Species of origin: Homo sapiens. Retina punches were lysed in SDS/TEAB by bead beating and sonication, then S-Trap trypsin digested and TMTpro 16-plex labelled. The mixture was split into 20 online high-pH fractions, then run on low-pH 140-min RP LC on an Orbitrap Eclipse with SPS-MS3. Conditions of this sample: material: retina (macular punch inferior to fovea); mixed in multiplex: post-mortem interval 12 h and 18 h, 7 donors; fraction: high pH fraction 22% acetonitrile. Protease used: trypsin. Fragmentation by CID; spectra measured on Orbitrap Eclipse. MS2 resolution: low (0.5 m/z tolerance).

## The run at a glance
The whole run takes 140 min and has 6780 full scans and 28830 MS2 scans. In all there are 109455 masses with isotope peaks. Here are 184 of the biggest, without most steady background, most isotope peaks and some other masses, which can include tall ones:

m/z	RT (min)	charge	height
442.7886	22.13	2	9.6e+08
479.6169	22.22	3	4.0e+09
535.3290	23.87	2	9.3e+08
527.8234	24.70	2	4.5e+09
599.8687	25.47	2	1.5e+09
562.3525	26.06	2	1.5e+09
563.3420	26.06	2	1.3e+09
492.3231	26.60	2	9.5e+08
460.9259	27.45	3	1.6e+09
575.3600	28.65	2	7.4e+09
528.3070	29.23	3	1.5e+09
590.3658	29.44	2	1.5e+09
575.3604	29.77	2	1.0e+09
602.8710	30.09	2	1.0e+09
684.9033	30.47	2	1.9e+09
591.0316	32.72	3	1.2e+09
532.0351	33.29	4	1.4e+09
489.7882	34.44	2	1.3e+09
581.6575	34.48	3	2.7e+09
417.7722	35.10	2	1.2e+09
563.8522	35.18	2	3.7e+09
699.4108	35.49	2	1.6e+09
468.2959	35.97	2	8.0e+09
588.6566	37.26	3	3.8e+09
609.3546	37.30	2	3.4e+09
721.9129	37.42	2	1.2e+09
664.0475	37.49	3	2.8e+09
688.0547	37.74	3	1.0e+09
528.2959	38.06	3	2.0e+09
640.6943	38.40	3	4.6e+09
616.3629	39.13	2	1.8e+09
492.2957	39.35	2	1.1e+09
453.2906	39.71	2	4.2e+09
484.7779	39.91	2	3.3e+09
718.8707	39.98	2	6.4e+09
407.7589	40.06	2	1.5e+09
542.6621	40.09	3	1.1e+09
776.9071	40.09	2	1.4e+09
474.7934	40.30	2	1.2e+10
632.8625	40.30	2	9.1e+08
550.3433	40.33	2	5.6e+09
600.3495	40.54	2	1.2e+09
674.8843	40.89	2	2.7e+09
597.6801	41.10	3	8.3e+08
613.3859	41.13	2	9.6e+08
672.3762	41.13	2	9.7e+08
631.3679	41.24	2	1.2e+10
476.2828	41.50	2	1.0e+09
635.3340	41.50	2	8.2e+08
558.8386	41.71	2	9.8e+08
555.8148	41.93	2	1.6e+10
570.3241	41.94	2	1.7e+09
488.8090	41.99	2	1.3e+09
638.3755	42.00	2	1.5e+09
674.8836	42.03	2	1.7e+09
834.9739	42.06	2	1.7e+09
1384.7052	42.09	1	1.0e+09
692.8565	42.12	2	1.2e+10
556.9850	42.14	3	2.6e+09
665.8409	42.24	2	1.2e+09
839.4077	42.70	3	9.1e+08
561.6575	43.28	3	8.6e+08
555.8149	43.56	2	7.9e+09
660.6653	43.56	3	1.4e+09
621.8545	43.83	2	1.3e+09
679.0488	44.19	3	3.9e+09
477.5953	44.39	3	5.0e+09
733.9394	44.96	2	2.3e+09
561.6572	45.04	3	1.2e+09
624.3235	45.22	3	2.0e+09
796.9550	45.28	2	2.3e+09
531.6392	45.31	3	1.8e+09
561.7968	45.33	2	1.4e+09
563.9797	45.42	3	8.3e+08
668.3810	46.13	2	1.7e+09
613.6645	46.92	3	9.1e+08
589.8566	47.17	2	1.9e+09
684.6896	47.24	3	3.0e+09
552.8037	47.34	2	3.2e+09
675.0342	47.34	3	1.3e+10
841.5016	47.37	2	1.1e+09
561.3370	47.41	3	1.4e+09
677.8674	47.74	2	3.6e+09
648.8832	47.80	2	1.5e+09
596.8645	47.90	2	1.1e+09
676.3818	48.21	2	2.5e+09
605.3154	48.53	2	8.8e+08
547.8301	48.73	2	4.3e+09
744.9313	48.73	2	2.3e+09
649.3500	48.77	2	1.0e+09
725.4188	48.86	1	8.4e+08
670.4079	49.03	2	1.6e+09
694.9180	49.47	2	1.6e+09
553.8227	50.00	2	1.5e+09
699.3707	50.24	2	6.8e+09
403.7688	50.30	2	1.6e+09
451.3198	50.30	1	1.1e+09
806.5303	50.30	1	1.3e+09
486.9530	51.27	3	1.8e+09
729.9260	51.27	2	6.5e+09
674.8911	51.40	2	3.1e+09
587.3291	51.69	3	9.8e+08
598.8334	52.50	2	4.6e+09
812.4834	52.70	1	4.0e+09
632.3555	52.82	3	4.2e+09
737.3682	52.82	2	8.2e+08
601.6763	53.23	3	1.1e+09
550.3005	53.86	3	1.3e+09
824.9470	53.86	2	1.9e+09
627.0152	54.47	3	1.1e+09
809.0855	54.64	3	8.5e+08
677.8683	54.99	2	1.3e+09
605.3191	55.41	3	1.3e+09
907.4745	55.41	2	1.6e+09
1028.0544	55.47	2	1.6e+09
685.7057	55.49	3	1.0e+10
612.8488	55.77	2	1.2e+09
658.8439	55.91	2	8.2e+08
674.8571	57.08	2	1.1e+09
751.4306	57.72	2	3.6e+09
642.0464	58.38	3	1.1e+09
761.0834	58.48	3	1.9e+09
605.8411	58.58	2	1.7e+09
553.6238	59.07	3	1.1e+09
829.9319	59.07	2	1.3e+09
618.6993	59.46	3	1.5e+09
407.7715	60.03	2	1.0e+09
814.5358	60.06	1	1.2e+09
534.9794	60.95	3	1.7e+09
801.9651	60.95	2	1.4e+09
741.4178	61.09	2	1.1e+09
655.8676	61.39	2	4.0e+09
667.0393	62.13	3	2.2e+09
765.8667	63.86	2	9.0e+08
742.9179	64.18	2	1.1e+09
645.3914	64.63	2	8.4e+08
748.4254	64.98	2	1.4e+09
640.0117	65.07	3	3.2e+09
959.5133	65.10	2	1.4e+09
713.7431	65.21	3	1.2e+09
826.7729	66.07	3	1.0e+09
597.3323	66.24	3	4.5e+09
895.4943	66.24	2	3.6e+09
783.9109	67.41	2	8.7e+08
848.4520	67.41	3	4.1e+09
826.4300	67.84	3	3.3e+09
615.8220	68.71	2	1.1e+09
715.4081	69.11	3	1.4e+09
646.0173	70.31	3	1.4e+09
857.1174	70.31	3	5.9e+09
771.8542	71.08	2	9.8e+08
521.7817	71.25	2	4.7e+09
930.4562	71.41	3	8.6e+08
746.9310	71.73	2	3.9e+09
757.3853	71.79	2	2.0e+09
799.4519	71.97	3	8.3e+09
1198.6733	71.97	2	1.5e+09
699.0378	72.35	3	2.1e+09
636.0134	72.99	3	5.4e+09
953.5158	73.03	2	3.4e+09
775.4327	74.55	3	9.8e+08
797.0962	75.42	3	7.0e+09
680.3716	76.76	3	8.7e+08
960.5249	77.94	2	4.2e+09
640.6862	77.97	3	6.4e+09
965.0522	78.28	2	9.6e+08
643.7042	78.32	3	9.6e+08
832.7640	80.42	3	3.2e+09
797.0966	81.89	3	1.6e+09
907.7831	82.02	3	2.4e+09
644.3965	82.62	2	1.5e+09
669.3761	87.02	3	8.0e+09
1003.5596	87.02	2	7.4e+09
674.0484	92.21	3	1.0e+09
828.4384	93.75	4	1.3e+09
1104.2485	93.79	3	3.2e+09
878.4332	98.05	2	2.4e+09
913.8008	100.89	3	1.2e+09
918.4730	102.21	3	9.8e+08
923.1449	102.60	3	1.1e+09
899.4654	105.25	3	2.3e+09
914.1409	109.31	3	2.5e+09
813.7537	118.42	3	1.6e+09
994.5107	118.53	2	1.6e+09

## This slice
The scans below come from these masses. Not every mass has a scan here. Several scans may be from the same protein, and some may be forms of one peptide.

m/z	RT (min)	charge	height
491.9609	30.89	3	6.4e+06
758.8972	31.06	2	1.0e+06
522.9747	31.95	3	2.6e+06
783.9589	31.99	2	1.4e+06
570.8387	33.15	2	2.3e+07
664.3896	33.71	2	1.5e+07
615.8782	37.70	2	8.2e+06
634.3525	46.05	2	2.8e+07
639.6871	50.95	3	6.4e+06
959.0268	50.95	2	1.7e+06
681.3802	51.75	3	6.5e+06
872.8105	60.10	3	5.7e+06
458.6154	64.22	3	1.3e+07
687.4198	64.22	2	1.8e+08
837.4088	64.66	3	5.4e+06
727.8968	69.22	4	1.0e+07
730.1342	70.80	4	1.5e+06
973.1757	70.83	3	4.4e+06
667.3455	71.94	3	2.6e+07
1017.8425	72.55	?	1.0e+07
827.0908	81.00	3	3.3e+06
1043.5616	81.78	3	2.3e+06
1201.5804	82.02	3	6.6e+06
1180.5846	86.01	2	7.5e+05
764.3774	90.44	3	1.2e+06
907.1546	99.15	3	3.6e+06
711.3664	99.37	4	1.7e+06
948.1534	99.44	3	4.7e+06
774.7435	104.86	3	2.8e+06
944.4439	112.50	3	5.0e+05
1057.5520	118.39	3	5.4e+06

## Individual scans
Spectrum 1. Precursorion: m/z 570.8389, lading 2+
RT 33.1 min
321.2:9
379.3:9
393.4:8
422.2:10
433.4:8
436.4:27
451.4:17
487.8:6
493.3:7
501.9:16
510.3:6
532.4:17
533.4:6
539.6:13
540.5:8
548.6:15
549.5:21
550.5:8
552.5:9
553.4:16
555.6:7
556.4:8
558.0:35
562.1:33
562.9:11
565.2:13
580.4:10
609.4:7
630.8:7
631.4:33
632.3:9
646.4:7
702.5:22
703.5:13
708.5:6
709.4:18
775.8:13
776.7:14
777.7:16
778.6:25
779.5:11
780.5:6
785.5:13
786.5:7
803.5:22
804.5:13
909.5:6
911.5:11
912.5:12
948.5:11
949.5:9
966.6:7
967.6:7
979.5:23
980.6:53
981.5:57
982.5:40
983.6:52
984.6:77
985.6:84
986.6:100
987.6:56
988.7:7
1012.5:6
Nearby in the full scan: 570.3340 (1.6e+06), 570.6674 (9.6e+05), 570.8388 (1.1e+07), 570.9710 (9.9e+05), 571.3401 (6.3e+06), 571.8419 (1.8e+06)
Assignments:
y4 510.3
y5 +V 609.4
y6 +V 708.5
b2 +[TMTpro]-GA 433.4
b3 +V 532.4
b4 +V 631.4
b5 +A 702.5
b6 +T 803.5
b7 +Y 966.6
y2-NH3 321.2
y3-NH3 422.2
y4-NH3 493.3
b6-H2O 785.5
b7-H2O 948.5
p-H2O 2+ 562.1
b3 isotope 533.4
b4 isotope 632.3
b6-H2O isotope 786.5
b6 isotope 804.5
b7-H2O isotope 949.5
Suggested sequence: [TMTpro]-GAVVATYR (confidence 90%)

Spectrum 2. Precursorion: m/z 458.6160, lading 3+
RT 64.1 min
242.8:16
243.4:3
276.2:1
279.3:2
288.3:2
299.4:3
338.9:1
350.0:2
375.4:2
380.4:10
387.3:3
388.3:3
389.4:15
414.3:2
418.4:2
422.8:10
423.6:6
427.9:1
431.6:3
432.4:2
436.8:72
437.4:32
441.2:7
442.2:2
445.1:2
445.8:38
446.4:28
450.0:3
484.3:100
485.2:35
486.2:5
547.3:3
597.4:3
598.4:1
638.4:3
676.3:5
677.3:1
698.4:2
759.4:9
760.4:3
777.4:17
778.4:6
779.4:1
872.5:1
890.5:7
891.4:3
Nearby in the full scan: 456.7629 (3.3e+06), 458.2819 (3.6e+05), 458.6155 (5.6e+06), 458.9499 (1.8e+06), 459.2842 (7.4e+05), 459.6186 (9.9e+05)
Assignments:
y3 +VIR 387.3
y4 +P 484.3
y4 2+ 242.8
y5 +L 597.4
y5 2+ 299.4
y6 +T 698.4
b2 +[TMTpro]-LE 547.3
b3 +E 676.3
b4 +T 777.4
b4 2+ 389.4
b5 +L 890.5
b5 2+ 445.8
b4-H2O 759.4
b4-H2O 2+ 380.4
b5-H2O 2+ 436.8
y4 isotope 485.2
y5 isotope 598.4
b3 isotope 677.3
b4-H2O isotope 760.4
b4 isotope 778.4
b5 isotope 891.4
Suggested sequence: [TMTpro]-LEETLPVIR (confidence 99%)

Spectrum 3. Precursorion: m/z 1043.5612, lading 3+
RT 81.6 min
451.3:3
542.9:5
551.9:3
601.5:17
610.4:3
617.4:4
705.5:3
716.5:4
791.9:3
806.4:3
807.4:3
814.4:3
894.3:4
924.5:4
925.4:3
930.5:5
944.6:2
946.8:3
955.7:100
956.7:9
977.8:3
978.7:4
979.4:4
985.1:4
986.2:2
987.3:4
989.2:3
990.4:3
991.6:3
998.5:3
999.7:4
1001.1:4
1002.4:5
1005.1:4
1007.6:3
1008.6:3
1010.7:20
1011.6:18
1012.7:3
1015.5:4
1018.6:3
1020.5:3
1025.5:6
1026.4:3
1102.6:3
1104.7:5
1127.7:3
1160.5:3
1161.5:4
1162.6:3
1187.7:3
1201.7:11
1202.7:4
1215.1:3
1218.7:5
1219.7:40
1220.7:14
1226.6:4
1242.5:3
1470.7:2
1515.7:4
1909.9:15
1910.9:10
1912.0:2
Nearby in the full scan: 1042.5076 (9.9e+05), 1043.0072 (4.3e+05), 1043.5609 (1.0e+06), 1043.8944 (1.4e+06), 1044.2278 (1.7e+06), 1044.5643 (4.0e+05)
Assignments:
y7 806.4
y9 +VI 1018.6
y14 1515.7
y18 1909.9
y18 2+ 955.7
y19 2+ +V 1005.1
b3 +[TMTpro]-LQA 617.4
b4 +V 716.5
b9 1219.7
y11-NH3 1187.7
b8-H2O 1102.6
b9-H2O 1201.7
b9-H2O 2+ 601.5
b9 isotope 1220.7
y18 isotope 1910.9
Suggested sequence: [TMTpro]-LQAVSESTVPPSLPVDSVVITESDAQR (confidence 90%)

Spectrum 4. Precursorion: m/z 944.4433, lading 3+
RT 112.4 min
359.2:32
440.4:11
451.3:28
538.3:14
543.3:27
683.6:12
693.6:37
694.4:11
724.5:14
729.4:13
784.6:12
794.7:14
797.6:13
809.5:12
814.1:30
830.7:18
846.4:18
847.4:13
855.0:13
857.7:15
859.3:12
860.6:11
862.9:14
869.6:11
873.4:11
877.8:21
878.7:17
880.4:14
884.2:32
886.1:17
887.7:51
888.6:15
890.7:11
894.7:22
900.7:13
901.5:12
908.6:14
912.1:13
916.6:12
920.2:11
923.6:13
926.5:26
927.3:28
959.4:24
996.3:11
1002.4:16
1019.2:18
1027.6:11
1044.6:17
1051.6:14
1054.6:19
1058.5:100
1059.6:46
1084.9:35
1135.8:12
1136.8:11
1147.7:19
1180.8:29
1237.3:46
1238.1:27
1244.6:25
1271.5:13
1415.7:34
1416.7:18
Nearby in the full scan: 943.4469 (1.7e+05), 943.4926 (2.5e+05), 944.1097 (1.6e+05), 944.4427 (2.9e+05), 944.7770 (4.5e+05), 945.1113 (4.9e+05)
Assignments:
y3 +SPR 359.2
y5 +AI 543.3
y6 +W 729.4
y9 +VDT 1044.6
y12 2+ +PED 693.6
y14 2+ +SD 794.7
y15 2+ +W 887.7
b5 846.4
b6 +L 959.4
b7 +V 1058.5
b8 +W 1244.6
b13 2+ 894.7
b18 2+ 1180.8
b19 2+ +I 1237.3
y9-NH3 1027.6
b7 isotope 1059.6
Suggested sequence: [TMTpro]-GAFC[Trioxidation]DLVWSDPEDVDTWAISPR (confidence 35%)

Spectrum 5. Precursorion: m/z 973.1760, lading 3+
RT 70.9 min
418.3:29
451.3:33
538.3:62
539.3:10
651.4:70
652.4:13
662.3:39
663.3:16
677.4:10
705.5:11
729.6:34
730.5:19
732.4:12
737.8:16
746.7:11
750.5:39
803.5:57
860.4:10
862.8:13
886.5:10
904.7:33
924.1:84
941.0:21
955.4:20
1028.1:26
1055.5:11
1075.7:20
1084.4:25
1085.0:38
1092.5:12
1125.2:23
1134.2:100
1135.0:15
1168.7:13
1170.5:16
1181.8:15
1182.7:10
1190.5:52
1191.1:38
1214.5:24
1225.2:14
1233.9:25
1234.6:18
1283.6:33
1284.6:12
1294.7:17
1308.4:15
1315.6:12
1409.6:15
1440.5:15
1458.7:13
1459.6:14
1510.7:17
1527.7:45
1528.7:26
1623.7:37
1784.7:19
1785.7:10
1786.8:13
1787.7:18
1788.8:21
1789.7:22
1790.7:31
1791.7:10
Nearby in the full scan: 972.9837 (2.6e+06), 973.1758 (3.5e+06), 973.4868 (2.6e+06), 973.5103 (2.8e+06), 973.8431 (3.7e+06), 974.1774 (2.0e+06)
Assignments:
y1 +K[TMTpro] 451.3
y2 +S 538.3
y3 +I 651.4
y4 +V 750.5
y7 +NDI 1092.5
y9 +TT 1294.7
y19 2+ 1214.5
b10 1409.6
b10 2+ 705.5
b11 +T 1510.7
b12 +L 1623.7
b13 2+ +T 862.8
b16 2+ +TND 1028.1
b17 2+ +I 1085.0
b19 2+ +VI 1190.5
b20 2+ +S 1234.6
y4-H2O 732.4
y13-H2O 2+ 860.4
b12-H2O 2+ 803.5
b19-H2O 2+ 1181.8
b20-H2O 2+ 1225.2
b14-H2O 2+ or y14 2+ 904.7
b17-H2O 2+ or y7-NH3 1075.7
b18-H2O 2+ or y18-H2O 2+ 1125.2
b18 2+ or y18 2+ 1134.2
y2 isotope 539.3
y3 isotope 652.4
Suggested sequence: [TMTpro]-ADC[Carbamidomethyl]PTMEAQTTLTTNDIVISK[TMTpro] (confidence 99%)

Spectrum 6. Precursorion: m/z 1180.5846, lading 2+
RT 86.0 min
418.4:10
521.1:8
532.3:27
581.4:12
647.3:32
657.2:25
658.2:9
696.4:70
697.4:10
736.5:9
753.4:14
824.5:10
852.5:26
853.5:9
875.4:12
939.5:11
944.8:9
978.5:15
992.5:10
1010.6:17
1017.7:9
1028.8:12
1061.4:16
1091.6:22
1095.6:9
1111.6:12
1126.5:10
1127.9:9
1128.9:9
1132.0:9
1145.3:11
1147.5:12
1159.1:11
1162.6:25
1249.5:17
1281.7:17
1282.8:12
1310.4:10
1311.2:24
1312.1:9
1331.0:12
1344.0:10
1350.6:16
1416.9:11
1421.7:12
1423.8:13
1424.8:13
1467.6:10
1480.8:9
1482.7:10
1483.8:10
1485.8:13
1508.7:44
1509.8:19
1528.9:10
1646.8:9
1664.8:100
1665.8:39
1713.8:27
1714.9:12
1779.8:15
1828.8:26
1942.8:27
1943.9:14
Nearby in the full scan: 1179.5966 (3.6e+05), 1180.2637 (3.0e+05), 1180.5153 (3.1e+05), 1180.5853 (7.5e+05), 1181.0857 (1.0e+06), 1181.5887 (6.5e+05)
Assignments:
y4 532.3
y5 +D 647.3
y7 +LD 875.4
y8 +W 1061.4
y9 +T 1162.6
y10 +S 1249.5
y11 +T 1350.6
y12 +A 1421.7
y13 +S 1508.7
y15 +GV 1664.8
y16 +D 1779.8
y17 +Y 1942.8
b1 +[TMTpro]-L 418.4
b2 +Y 581.4
b3 +D 696.4
b4 +G 753.4
b5 +V 852.5
b6 +S 939.5
b7 +A 1010.6
b8 +T 1111.6
b11 +STW 1485.8
b13 +LD 1713.8
b14 +D 1828.8
b7-H2O 992.5
b10-H2O 1281.7
a5 824.5
b3 isotope 697.4
b5 isotope 853.5
b10-H2O isotope 1282.8
y13 isotope 1509.8
y15 isotope 1665.8
b13 isotope 1714.9
y17 isotope 1943.9
Suggested sequence: [TMTpro]-LYDGVSATSTWLDDVEER (confidence 99%)

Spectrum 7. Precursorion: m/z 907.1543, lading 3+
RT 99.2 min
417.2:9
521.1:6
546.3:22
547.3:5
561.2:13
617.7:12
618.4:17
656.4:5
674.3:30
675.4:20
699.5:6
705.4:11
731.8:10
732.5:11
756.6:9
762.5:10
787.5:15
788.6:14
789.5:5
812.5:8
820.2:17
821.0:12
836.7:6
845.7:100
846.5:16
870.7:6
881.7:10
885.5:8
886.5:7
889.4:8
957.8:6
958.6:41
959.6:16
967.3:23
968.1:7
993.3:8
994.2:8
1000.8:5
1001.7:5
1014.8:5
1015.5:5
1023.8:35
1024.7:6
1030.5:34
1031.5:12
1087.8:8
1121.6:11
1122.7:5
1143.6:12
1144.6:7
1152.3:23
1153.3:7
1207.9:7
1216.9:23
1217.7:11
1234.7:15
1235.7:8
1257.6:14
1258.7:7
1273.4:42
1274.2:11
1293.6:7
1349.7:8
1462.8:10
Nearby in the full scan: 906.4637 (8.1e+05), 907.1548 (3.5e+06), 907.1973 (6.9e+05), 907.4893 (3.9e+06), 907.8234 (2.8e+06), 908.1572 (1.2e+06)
Assignments:
y3 +EIR 417.2
y4 +E 546.3
y5 +Q 674.3
y6 +I 787.5
y8 +QD 1030.5
y9 +L 1143.6
y10 +N 1257.6
y14 2+ 881.7
b3 +[TMTpro]-AEL 618.4
b4 +S 705.4
b5 +G 762.5
b7 +PV 958.6
b8 +Y 1121.6
b9 +L 1234.7
b10 +D 1349.7
b11 +L 1462.8
b11 2+ 731.8
b13 2+ +NL 845.7
b15 2+ +QD 967.3
b16 2+ +I 1023.8
b17 2+ +Q 1087.8
b18 2+ +E 1152.3
b19 2+ +E 1216.9
b20 2+ +I 1273.4
y5-H2O 656.4
y7-NH3 885.5
b13-H2O 2+ 836.7
b16-H2O 2+ 1014.8
y4 isotope 547.3
b7 isotope 959.6
y8 isotope 1031.5
b8 isotope 1122.7
y9 isotope 1144.6
b9 isotope 1235.7
y10 isotope 1258.7
Suggested sequence: [TMTpro]-AELSGPVYLDLNLQDIQEEIR (confidence 99%)

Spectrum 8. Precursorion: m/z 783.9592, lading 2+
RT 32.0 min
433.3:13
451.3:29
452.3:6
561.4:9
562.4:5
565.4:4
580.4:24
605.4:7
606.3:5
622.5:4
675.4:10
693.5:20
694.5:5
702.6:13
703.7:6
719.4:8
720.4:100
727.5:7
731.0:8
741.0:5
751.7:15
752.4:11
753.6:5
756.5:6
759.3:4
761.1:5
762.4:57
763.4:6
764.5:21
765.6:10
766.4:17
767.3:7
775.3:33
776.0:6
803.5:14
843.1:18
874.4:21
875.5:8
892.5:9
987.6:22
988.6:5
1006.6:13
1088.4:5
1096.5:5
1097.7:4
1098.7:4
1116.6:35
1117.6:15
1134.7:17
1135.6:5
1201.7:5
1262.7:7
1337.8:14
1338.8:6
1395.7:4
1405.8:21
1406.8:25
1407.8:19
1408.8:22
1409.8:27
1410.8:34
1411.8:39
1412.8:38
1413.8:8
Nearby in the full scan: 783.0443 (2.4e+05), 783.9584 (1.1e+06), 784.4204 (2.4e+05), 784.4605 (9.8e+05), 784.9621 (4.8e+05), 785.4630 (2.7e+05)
Assignments:
y1 +K[TMTpro] 451.3
y2 +E 580.4
y3 +L 693.5
y4 +A 764.5
y5 +Q 892.5
y6 +N 1006.6
y7 +Q 1134.7
b1 +[TMTpro]-Q 433.3
b2 +Q 561.4
b3 +N 675.4
b4 +Q 803.5
b5 +A 874.4
b6 +L 987.6
b7 +E 1116.6
p-H2O 2+ 775.3
y1 isotope 452.3
y3 isotope 694.5
y4 isotope 765.6
y7 isotope 1135.6
Suggested sequence: [TMTpro]-QQNQALEK[TMTpro] (confidence 99%)

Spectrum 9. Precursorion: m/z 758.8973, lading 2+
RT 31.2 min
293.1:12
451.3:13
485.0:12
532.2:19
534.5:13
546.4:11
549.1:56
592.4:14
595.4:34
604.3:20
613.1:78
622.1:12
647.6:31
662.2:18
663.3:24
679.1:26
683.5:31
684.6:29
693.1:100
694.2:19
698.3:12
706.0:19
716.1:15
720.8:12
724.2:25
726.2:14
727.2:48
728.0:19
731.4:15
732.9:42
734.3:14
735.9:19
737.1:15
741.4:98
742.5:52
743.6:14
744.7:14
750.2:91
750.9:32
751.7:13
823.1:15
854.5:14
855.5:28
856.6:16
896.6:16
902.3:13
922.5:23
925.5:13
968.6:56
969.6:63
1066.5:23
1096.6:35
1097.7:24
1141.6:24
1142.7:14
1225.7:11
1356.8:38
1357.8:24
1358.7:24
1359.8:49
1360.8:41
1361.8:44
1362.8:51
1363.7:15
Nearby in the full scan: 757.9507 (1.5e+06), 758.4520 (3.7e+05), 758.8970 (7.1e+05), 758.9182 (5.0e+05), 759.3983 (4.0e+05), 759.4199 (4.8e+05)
Assignments:
y2 +C[Carbamidomethyl]N 293.1
y4 +QQ 549.1
y5 +I 662.2
b2 +[TMTpro]-LQ 546.4
b3 +H 683.5
b5 +TA 855.5
b6 +I 968.6
b6 2+ 485.0
b7 +Q 1096.6
b8 2+ +Q 613.1
b9 2+ +C[Carbamidomethyl] 693.1
y4-NH3 532.2
p-H2O 2+ 750.2
p-NH3 2+ 750.9
b5 isotope 856.6
b7 isotope 1097.7
Suggested sequence: [TMTpro]-LQHTAIQQC[Carbamidomethyl]N (confidence 99%)

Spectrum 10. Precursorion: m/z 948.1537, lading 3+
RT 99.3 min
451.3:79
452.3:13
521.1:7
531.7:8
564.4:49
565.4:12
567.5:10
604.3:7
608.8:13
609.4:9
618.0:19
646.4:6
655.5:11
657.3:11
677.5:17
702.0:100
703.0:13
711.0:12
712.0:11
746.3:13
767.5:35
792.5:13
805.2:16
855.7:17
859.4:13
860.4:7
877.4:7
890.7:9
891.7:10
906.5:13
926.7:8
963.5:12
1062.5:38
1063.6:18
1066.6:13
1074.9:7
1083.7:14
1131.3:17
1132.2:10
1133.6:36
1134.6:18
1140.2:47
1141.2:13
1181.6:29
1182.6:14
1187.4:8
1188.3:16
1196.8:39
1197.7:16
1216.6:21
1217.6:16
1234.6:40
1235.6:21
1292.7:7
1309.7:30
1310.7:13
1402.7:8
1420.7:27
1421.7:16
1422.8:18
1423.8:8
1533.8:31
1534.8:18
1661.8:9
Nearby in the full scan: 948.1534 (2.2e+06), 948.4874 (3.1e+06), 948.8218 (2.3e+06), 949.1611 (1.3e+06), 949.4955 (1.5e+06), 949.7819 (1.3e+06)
Assignments:
y1 +K[TMTpro] 451.3
y2 +L 564.4
y3 +L 677.5
y4 +D 792.5
y5 +N 906.5
y6 +C[Carbamidomethyl] 1066.6
y7 +D 1181.6
y8 +Q 1309.7
y8 2+ 655.5
y9 +I 1422.8
y10 2+ +W 805.2
y11 2+ +T 855.7
b3 +[TMTpro]-DIA 604.3
b6 +DDE 963.5
b7 2+ +V 531.7
b8 +A 1133.6
b9 +T 1234.6
b9 2+ 618.0
b10 +W 1420.7
b10 2+ 711.0
b11 +I 1533.8
b11 2+ 767.5
b12 +Q 1661.8
b16 2+ 1083.7
b17 2+ +L 1140.2
b18 2+ +L 1196.8
y8-NH3 1292.7
b9-H2O 1216.6
b10-H2O 1402.7
b10-H2O 2+ 702.0
b7 or y15 2+ 1062.5
y1 isotope 452.3
y2 isotope 565.4
b8 isotope 1134.6
y7 isotope 1182.6
b9-H2O isotope 1217.6
b9 isotope 1235.6
y8 isotope 1310.7
b10 isotope 1421.7
y9 isotope 1423.8
b11 isotope 1534.8
Suggested sequence: [TMTpro]-DIADDEVATWIQDC[Carbamidomethyl]NDLLK[TMTpro] (confidence 99%)

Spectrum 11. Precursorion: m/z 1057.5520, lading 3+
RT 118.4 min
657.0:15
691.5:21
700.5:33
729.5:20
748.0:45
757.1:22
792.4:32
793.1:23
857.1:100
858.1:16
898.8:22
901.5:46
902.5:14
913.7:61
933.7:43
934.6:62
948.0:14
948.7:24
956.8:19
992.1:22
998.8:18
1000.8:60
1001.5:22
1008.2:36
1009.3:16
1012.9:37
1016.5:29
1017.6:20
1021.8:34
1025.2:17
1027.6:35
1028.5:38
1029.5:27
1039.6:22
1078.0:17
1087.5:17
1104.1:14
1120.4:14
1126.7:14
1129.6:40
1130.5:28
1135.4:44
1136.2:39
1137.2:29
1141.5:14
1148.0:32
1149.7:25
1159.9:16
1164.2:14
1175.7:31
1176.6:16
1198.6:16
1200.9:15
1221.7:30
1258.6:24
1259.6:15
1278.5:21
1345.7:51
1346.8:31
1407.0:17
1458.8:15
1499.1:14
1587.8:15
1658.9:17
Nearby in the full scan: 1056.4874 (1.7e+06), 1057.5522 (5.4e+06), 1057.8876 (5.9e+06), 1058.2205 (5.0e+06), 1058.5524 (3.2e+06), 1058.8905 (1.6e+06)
Assignments:
y6 729.5
y8 +GD 901.5
y9 +D 1016.5
y10 +L 1129.6
y11 +E 1258.6
y12 +S 1345.7
y13 +L 1458.8
y14 +E 1587.8
y15 +A 1658.9
y18 2+ +HSL 998.8
b6 933.7
b8 +LE 1175.7
b9 2+ +H 657.0
b10 2+ +S 700.5
b11 2+ +L 757.1
b12 2+ +A 792.4
b13 2+ +E 857.1
b14 2+ +L 913.7
b16 2+ +SE 1021.8
b17 2+ +L 1078.0
b18 2+ +D 1135.4
b19 2+ +G 1164.2
b20 2+ +D 1221.7
b21 2+ +I 1278.5
b23 2+ +QE 1407.0
b25 2+ +AL 1499.1
b18-H2O 2+ 1126.7
y8 isotope 902.5
y9 isotope 1017.6
y10 isotope 1130.5
b8 isotope 1176.6
y11 isotope 1259.6
y12 isotope 1346.8
Suggested sequence: [TMTpro]-ELISADLEHSLAELSELDGDIQEALR (confidence 99%)

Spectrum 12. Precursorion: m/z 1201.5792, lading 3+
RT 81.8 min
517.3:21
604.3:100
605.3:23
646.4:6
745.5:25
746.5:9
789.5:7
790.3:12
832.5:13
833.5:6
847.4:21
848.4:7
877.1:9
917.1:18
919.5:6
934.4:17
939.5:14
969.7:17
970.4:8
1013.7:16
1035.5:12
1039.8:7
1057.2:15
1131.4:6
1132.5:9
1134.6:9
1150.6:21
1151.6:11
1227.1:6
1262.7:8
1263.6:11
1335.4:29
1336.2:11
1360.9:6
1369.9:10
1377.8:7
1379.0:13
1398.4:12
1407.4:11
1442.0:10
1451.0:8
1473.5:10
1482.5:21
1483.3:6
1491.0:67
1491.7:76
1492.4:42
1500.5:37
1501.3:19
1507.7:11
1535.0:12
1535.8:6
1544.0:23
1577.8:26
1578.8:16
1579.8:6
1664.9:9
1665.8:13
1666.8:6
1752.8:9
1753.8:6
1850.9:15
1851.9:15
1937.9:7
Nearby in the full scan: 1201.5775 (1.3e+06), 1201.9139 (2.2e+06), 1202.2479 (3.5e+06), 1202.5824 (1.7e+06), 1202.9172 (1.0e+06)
Assignments:
y5 517.3
y6 +S 604.3
y9 +GSV 847.4
y10 +S 934.4
y11 +T 1035.5
y12 +D 1150.6
y13 +L 1263.6
y15 +DE 1507.7
y17 +SA 1665.8
y18 +S 1752.8
y18 2+ 877.1
y20 2+ +SW 1013.7
y21 2+ +S 1057.2
b3 +[TMTpro]-LLD 646.4
b4 +V 745.5
b5 +S 832.5
b6 +S 919.5
b8 +SQ 1134.6
b9 +Q 1262.7
b10 +D 1377.8
b12 +LS 1577.8
b12 2+ 789.5
b13 +S 1664.9
b14 +W 1850.9
b15 +S 1937.9
b20 2+ 1227.1
b22 2+ +DT 1335.4
b23 2+ +S 1379.0
b24 2+ +G 1407.4
b25 2+ +S 1451.0
b26 2+ +V 1500.5
b27 2+ +S 1544.0
y12-H2O 1132.5
b17-H2O 2+ 1039.8
b23-H2O 2+ 1369.9
b24-H2O 2+ 1398.4
b25-H2O 2+ 1442.0
b26-H2O 2+ 1491.7
b27-H2O 2+ 1535.0
y8 or y16 2+ 790.3
b15 2+ or y19 2+ 969.7
y6 isotope 605.3
b4 isotope 746.5
y9 isotope 848.4
y12 isotope 1151.6
b12 isotope 1578.8
y17 isotope 1666.8
y18 isotope 1753.8
b14 isotope 1851.9
Suggested sequence: [TMTpro]-LLDVSSSQQDLSSWSSADELDTSGSVSPTSGR (confidence 99%)

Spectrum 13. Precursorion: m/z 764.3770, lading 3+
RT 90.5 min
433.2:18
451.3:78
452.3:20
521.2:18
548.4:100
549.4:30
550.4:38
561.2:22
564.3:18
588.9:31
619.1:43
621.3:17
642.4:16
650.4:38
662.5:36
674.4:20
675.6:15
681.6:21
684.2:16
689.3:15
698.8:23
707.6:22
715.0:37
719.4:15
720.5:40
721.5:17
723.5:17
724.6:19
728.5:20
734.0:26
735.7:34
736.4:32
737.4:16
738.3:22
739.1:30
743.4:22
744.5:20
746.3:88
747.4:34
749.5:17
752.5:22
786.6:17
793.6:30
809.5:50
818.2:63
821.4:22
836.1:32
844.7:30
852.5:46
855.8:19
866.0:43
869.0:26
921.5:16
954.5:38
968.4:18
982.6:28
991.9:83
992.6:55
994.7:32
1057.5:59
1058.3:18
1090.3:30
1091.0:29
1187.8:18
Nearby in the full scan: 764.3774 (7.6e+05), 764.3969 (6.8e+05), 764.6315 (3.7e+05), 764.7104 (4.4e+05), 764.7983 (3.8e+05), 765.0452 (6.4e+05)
Assignments:
y3 +EER 433.2
y4 +Q 561.2
y5 +L 674.4
y6 +F 821.4
y7 +F 968.4
y12 2+ 720.5
b5 852.5
b10 2+ 662.5
b11 2+ +F 735.7
b12 2+ +F 809.5
b13 2+ +L 866.0
b15 2+ +QE 994.7
b4-H2O 719.4
Suggested sequence: [TMTpro]-FGDLDPSSAEFFLQEER (confidence 90%)

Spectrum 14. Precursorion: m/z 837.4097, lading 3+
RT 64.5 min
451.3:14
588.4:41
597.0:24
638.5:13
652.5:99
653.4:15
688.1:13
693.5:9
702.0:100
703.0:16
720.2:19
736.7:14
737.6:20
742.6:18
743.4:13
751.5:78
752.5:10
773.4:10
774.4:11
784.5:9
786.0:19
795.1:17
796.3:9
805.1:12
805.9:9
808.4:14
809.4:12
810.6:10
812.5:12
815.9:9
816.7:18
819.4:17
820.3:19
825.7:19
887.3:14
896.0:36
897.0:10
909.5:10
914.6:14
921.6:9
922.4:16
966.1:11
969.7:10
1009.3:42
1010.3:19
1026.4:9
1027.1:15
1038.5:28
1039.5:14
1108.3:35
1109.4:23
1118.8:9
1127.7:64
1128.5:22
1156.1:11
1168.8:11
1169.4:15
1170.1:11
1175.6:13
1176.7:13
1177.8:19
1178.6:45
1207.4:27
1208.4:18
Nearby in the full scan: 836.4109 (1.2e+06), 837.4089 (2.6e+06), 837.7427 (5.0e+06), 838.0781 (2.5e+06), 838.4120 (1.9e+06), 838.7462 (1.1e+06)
Assignments: nothing assigned
Suggested sequence: no peptide assigned

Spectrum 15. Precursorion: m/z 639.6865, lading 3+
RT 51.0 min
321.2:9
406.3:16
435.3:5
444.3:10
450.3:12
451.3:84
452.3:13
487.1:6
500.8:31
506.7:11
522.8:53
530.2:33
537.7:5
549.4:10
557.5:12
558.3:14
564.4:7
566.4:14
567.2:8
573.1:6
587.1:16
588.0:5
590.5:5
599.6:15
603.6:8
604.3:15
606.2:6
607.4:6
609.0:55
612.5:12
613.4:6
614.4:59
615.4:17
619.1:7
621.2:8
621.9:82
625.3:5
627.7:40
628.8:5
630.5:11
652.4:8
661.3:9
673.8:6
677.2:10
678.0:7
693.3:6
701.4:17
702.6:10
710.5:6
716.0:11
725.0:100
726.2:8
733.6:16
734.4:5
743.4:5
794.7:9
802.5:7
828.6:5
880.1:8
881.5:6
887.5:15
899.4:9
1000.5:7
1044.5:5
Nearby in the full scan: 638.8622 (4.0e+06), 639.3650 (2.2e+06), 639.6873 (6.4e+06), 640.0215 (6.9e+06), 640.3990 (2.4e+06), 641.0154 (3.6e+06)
Assignments:
y1 +K[TMTpro] 451.3
y2 +Y 614.4
y3 +S 701.4
y4 +T 802.5
b1 +[TMTpro]-T 406.3
b3 +PT 604.3
b4 +G 661.3
b6 +PE 887.5
b6 2+ 444.3
b7 +L 1000.5
b7 2+ 500.8
b8 2+ +D 558.3
b9 2+ +T 609.0
b10 2+ +S 652.4
y5-H2O 899.4
b6-H2O 2+ 435.3
b8-H2O 2+ 549.4
b11-H2O 2+ 725.0
y1 isotope 452.3
y2 isotope 615.4
Suggested sequence: [TMTpro]-TPTGPELDTSYK[TMTpro] (confidence 99%)

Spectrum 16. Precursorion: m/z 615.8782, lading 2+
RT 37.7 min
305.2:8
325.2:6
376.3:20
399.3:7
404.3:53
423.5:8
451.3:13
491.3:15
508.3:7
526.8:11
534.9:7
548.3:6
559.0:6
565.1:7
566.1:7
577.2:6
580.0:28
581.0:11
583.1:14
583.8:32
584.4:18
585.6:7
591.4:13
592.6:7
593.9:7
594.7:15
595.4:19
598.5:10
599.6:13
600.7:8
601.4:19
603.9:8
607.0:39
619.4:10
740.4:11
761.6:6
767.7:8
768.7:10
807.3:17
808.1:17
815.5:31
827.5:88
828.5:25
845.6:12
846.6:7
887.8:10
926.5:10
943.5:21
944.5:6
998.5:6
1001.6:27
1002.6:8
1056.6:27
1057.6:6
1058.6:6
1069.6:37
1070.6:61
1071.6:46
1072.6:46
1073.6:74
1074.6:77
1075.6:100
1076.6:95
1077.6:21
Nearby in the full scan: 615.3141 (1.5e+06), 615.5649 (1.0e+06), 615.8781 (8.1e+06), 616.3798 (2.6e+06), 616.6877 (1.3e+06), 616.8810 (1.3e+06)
Assignments:
y6 740.4
y7 +S 827.5
b1 +[TMTpro]-V 404.3
b2 +S 491.3
b3 +Q 619.4
b5 +PV 815.5
b6 +Q 943.5
b7 +L 1056.6
y3-NH3 399.3
b3-H2O 601.4
b6-NH3 926.5
a1 376.3
a3 591.4
p-H2O 2+ 607.0
y7 isotope 828.5
b6 isotope 944.5
b7 isotope 1057.6
Suggested sequence: [TMTpro]-VSQPVQLR (confidence 99%)

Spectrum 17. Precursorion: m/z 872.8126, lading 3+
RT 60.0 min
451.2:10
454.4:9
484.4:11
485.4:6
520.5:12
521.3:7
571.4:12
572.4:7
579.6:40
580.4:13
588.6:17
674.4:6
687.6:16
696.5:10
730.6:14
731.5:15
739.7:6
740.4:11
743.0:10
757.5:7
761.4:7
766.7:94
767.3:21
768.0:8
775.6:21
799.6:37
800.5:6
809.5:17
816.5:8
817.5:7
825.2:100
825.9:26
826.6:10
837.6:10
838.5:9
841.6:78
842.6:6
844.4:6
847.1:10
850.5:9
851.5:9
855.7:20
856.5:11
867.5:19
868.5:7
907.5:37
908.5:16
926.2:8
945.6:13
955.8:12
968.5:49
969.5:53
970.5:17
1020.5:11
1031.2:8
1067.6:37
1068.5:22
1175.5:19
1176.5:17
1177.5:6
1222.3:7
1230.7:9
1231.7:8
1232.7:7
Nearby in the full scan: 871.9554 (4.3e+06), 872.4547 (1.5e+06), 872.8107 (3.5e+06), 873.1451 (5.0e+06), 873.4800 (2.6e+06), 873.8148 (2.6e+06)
Assignments:
y4 484.4
y5 +S 571.4
y8 +PAQ 867.5
y9 +T 968.5
y10 +V 1067.6
b5 817.5
b9 1175.5
b11 2+ +SE 696.5
b13 2+ +SA 775.6
b14 2+ +V 825.2
y8-NH3 850.5
b13-H2O 2+ 766.7
y8 isotope 868.5
y10 isotope 1068.5
b9 isotope 1176.5
Suggested sequence: [TMTpro]-NTPLSGTTVSESAVTPAQSPVLR (confidence 90%)

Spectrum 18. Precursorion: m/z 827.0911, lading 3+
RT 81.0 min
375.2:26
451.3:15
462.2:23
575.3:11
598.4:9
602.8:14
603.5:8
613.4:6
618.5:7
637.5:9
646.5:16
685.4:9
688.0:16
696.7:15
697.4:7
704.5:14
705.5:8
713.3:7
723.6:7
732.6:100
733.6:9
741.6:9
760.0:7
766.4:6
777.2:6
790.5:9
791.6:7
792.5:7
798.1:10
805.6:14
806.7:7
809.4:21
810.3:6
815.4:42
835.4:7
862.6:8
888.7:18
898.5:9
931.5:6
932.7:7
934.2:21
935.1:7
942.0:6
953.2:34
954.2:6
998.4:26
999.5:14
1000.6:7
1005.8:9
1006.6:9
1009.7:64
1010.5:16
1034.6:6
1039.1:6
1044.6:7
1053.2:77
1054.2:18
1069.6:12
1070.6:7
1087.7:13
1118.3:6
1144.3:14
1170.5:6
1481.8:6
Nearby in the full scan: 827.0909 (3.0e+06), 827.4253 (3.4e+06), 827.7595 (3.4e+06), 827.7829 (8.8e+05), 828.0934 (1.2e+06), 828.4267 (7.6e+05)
Assignments:
y3 +SLR 375.2
y4 +S 462.2
y5 +L 575.3
y6 +E 704.5
y7 +M 835.4
y8 +Y 998.4
y9 +A 1069.6
y10 +T 1170.5
y13 2+ +STS 723.6
y17 2+ 931.5
b3 +[TMTpro]-VTI 618.5
b5 +TA 790.5
b7 +DE 1034.6
b12 1481.8
b12 2+ 741.6
b14 2+ +YM 888.7
b15 2+ +E 953.2
b16 2+ +L 1009.7
b17 2+ +S 1053.2
b10-H2O 2+ 646.5
b12-H2O 2+ 732.6
b18-H2O 2+ 1087.7
b19-H2O 2+ 1144.3
y6 isotope 705.5
y8 isotope 999.5
y9 isotope 1070.6
Suggested sequence: [TMTpro]-VTITADESTSTAYMELSSLR (confidence 55%); alternatively [TMTpro]-VTITADTSTDTAYMELSSLR (confidence 35%)

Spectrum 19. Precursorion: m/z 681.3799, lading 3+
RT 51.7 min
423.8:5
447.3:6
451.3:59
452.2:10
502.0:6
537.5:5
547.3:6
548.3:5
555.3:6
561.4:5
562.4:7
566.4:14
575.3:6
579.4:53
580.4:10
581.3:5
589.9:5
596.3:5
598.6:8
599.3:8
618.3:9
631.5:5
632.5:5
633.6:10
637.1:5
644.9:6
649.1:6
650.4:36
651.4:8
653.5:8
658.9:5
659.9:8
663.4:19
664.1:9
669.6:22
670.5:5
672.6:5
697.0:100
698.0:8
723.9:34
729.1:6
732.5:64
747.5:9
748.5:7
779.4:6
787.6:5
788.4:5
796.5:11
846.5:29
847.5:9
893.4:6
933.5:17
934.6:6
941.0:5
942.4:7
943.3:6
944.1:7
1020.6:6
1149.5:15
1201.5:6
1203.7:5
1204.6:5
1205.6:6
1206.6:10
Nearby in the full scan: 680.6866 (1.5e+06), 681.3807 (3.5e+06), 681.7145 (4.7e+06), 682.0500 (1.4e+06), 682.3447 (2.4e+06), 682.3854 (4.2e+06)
Assignments:
y1 +K[TMTpro] 451.3
y2 +Q 579.4
y3 +A 650.4
y4 +E 779.4
y5 +N 893.4
y5 2+ 447.3
y7 2+ +SE 555.3
b3 +[TMTpro]-VLT 618.3
b4 +E 747.5
b5 +V 846.5
b6 +S 933.5
b7 +S 1020.6
b8 +E 1149.5
b8 2+ 575.3
b10 2+ +NE 697.0
b11 2+ +A 732.5
b12 2+ +Q 796.5
y2-NH3 562.4
b8-H2O 2+ 566.4
y1 isotope 452.2
y2 isotope 580.4
y3 isotope 651.4
b5 isotope 847.5
b6 isotope 934.6
Suggested sequence: [TMTpro]-VLTEVSSENEAQK[TMTpro] (confidence 99%)

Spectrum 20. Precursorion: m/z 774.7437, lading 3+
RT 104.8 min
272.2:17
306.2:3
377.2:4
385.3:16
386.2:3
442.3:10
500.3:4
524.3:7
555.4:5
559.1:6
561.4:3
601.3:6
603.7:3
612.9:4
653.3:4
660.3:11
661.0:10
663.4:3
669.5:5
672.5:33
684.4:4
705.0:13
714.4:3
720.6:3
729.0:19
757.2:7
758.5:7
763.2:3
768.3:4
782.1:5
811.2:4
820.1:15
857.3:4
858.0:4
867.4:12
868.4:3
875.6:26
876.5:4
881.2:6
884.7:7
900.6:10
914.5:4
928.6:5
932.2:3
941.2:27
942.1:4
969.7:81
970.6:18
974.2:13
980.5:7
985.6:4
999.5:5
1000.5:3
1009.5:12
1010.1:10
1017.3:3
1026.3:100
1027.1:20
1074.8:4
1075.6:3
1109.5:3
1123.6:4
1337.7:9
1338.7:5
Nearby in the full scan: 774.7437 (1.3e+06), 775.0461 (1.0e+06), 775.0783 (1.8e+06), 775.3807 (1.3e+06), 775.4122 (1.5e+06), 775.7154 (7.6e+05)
Assignments:
y2 +PR 272.2
y3 +I 385.3
y4 +G 442.3
y5 +L 555.4
y6 +E 684.4
y8 +ET 914.5
y9 +A 985.6
b7 1123.6
b9 +TI 1337.7
b9 2+ 669.5
b10 2+ +A 705.0
b12 2+ +ET 820.1
b14 2+ +EL 941.2
b15 2+ +G 969.7
b16 2+ +I 1026.3
b9-H2O 2+ 660.3
b13-H2O 2+ 875.6
y3 isotope 386.2
b9 isotope 1338.7
Suggested sequence: [TMTpro]-ENLEDAFTIAETELGIPR (confidence 90%)

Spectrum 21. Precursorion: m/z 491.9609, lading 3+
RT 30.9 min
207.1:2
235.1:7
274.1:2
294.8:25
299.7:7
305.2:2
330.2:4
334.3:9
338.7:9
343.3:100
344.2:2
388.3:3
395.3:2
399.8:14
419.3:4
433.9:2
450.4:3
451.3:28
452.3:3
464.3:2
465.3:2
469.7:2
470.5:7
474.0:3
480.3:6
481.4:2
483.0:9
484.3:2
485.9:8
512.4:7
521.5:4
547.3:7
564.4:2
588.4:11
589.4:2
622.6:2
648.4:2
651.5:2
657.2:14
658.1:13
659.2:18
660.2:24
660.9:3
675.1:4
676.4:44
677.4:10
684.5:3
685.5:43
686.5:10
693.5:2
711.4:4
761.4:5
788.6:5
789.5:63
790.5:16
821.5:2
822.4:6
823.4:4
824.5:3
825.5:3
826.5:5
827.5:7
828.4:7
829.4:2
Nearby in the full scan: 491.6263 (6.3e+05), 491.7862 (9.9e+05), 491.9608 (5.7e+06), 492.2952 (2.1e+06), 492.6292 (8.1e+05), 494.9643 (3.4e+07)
Assignments:
y1 +K[TMTpro] 451.3
y2 +H 588.4
y2 2+ 294.8
y3 +P 685.5
y3 2+ 343.3
y4 2+ +I 399.8
y5 2+ +E 464.3
b1 +[TMTpro]-N 419.3
b2 +Q 547.3
b3 +E 676.4
b3 2+ 338.7
b4 +I 789.5
b6 2+ +PH 512.4
a3 648.4
p-H2O 3+ 485.9
y1 isotope 452.3
y2 isotope 589.4
b3 isotope 677.4
y3 isotope 686.5
b4 isotope 790.5
Suggested sequence: [TMTpro]-NQEIPHK[TMTpro] (confidence 99%)

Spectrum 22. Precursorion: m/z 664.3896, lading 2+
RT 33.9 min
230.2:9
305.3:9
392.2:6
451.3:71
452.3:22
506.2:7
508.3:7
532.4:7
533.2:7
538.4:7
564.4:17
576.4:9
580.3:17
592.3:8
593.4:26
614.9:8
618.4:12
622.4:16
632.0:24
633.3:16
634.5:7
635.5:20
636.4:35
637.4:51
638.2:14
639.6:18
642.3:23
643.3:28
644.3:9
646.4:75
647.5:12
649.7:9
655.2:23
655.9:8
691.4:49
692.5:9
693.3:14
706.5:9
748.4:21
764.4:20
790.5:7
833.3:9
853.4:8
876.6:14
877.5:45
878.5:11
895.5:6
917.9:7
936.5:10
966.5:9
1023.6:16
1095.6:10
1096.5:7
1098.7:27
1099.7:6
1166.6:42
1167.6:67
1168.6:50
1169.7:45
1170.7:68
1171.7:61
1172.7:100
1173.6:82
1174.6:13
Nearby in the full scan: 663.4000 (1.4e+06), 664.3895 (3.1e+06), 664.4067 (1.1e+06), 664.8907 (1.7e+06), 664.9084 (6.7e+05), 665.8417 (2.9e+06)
Assignments:
y1 +K[TMTpro] 451.3
y2 +E 580.3
y5 +GTD 853.4
y6 +I 966.5
b3 +[TMTpro]-GIG 532.4
b4 +T 633.3
b5 +D 748.4
b6 +E 877.5
p-H2O 2+ 655.2
y1 isotope 452.3
b4 isotope 634.5
b6 isotope 878.5
Suggested sequence: [TMTpro]-GIGTDEK[TMTpro] (confidence 35%); alternatively [TMTpro]-GTLN[Deamidated]GEK[TMTpro] (confidence 35%)

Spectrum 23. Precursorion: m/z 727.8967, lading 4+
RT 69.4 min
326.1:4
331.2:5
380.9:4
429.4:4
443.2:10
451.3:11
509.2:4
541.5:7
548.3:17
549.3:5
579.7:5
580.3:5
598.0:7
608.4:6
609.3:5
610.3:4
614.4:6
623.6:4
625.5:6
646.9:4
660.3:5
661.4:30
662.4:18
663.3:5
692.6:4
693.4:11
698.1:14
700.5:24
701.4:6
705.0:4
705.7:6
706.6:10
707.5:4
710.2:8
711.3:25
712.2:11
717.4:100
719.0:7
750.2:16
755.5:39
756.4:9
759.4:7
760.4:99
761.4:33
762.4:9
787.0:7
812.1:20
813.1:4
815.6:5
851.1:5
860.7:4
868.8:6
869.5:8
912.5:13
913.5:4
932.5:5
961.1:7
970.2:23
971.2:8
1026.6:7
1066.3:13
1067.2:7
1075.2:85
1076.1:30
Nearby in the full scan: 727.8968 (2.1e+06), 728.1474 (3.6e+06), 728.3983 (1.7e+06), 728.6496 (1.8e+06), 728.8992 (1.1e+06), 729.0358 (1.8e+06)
Assignments:
y1 +K[TMTpro] 451.3
y9 2+ 698.1
y10 2+ +D 755.5
y11 2+ +L 812.1
y12 2+ +N 868.8
y13 2+ +S 912.5
y14 2+ +D 970.2
y16 2+ +PI 1075.2
y16 3+ 717.4
y17 3+ +V 750.2
b2 +[TMTpro]-NE 548.3
b3 +I 661.4
b4 +V 760.4
b10 2+ 700.5
b2 isotope 549.3
b4 isotope 761.4
Suggested sequence: [TMTpro]-NEIVPIDSNLDAEILQDHHK[TMTpro] (confidence 99%)

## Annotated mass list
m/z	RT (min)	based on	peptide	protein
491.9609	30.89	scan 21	[TMTpro]-NQEIPHK[TMTpro]	PPP6C
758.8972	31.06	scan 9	[TMTpro]-LQHTAIQQC[Carbamidomethyl]N	SYNE1
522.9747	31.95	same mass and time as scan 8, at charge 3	[TMTpro]-QQNQALEK[TMTpro]	AKAP9
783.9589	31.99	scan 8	[TMTpro]-QQNQALEK[TMTpro]	AKAP9
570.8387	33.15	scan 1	[TMTpro]-GAVVATYR	NIT1
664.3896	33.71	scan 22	[TMTpro]-GIGTDEK[TMTpro] (only a guess)	-
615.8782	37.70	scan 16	[TMTpro]-VSQPVQLR	KIF1B
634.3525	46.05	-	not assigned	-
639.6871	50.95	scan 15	[TMTpro]-TPTGPELDTSYK[TMTpro]	SYNE1
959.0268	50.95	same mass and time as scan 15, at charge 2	[TMTpro]-TPTGPELDTSYK[TMTpro]	SYNE1
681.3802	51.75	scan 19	[TMTpro]-VLTEVSSENEAQK[TMTpro]	SYNE1
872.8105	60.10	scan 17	[TMTpro]-NTPLSGTTVSESAVTPAQSPVLR	PTBP2
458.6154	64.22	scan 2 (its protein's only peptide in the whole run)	[TMTpro]-LEETLPVIR	GET3 (rests on one peptide)
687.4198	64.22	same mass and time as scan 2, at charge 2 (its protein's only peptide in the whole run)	[TMTpro]-LEETLPVIR	GET3 (rests on one peptide)
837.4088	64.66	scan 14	not assigned	-
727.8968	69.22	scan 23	[TMTpro]-NEIVPIDSNLDAEILQDHHK[TMTpro]	SYNE1
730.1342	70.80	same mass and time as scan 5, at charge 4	[TMTpro]-ADC[Carbamidomethyl]PTMEAQTTLTTNDIVISK[TMTpro]	IK
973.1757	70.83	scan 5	[TMTpro]-ADC[Carbamidomethyl]PTMEAQTTLTTNDIVISK[TMTpro]	IK
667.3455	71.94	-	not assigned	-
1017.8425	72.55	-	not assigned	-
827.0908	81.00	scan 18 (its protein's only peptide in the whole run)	[TMTpro]-VTITADESTSTAYMELSSLR (uncertain)	IGHV1-69D, if the peptide is right (rests on one peptide)
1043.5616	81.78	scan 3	[TMTpro]-LQAVSESTVPPSLPVDSVVITESDAQR	AKAP9
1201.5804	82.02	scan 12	[TMTpro]-LLDVSSSQQDLSSWSSADELDTSGSVSPTSGR	SYNE1
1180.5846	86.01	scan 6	[TMTpro]-LYDGVSATSTWLDDVEER	SYNE1
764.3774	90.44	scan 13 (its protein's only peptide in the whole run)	[TMTpro]-FGDLDPSSAEFFLQEER	NIN (rests on one peptide)
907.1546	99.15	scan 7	[TMTpro]-AELSGPVYLDLNLQDIQEEIR	SYNE1
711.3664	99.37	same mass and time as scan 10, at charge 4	[TMTpro]-DIADDEVATWIQDC[Carbamidomethyl]NDLLK[TMTpro]	SYNE1
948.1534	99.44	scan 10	[TMTpro]-DIADDEVATWIQDC[Carbamidomethyl]NDLLK[TMTpro]	SYNE1
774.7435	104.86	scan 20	[TMTpro]-ENLEDAFTIAETELGIPR	SYNE1
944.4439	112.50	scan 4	[TMTpro]-GAFC[Trioxidation]DLVWSDPEDVDTWAISPR (only a guess)	PPP6C, if the peptide is right
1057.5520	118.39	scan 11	[TMTpro]-ELISADLEHSLAELSELDGDIQEALR	SYNE1

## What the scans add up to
- Scans 3 and 8: 2 peptides of A-kinase anchor protein 9 (AKAP9, Q99996). These scans cover residues 1372-1398 and 2053-2060 of its 3907 residues.
- Scans 6, 7, 9, 10, 11, 12, 15, 19, 20 and 23: 10 peptides of Nesprin-1 (SYNE1, Q8NF91). These scans cover residues 237-254, 1190-1202, 4905-4925, 4957-4982, 5722-5731, 6383-6400, 7273-7291, 8360-8371, 8574-8593 and 8659-8690 of its 8797 residues.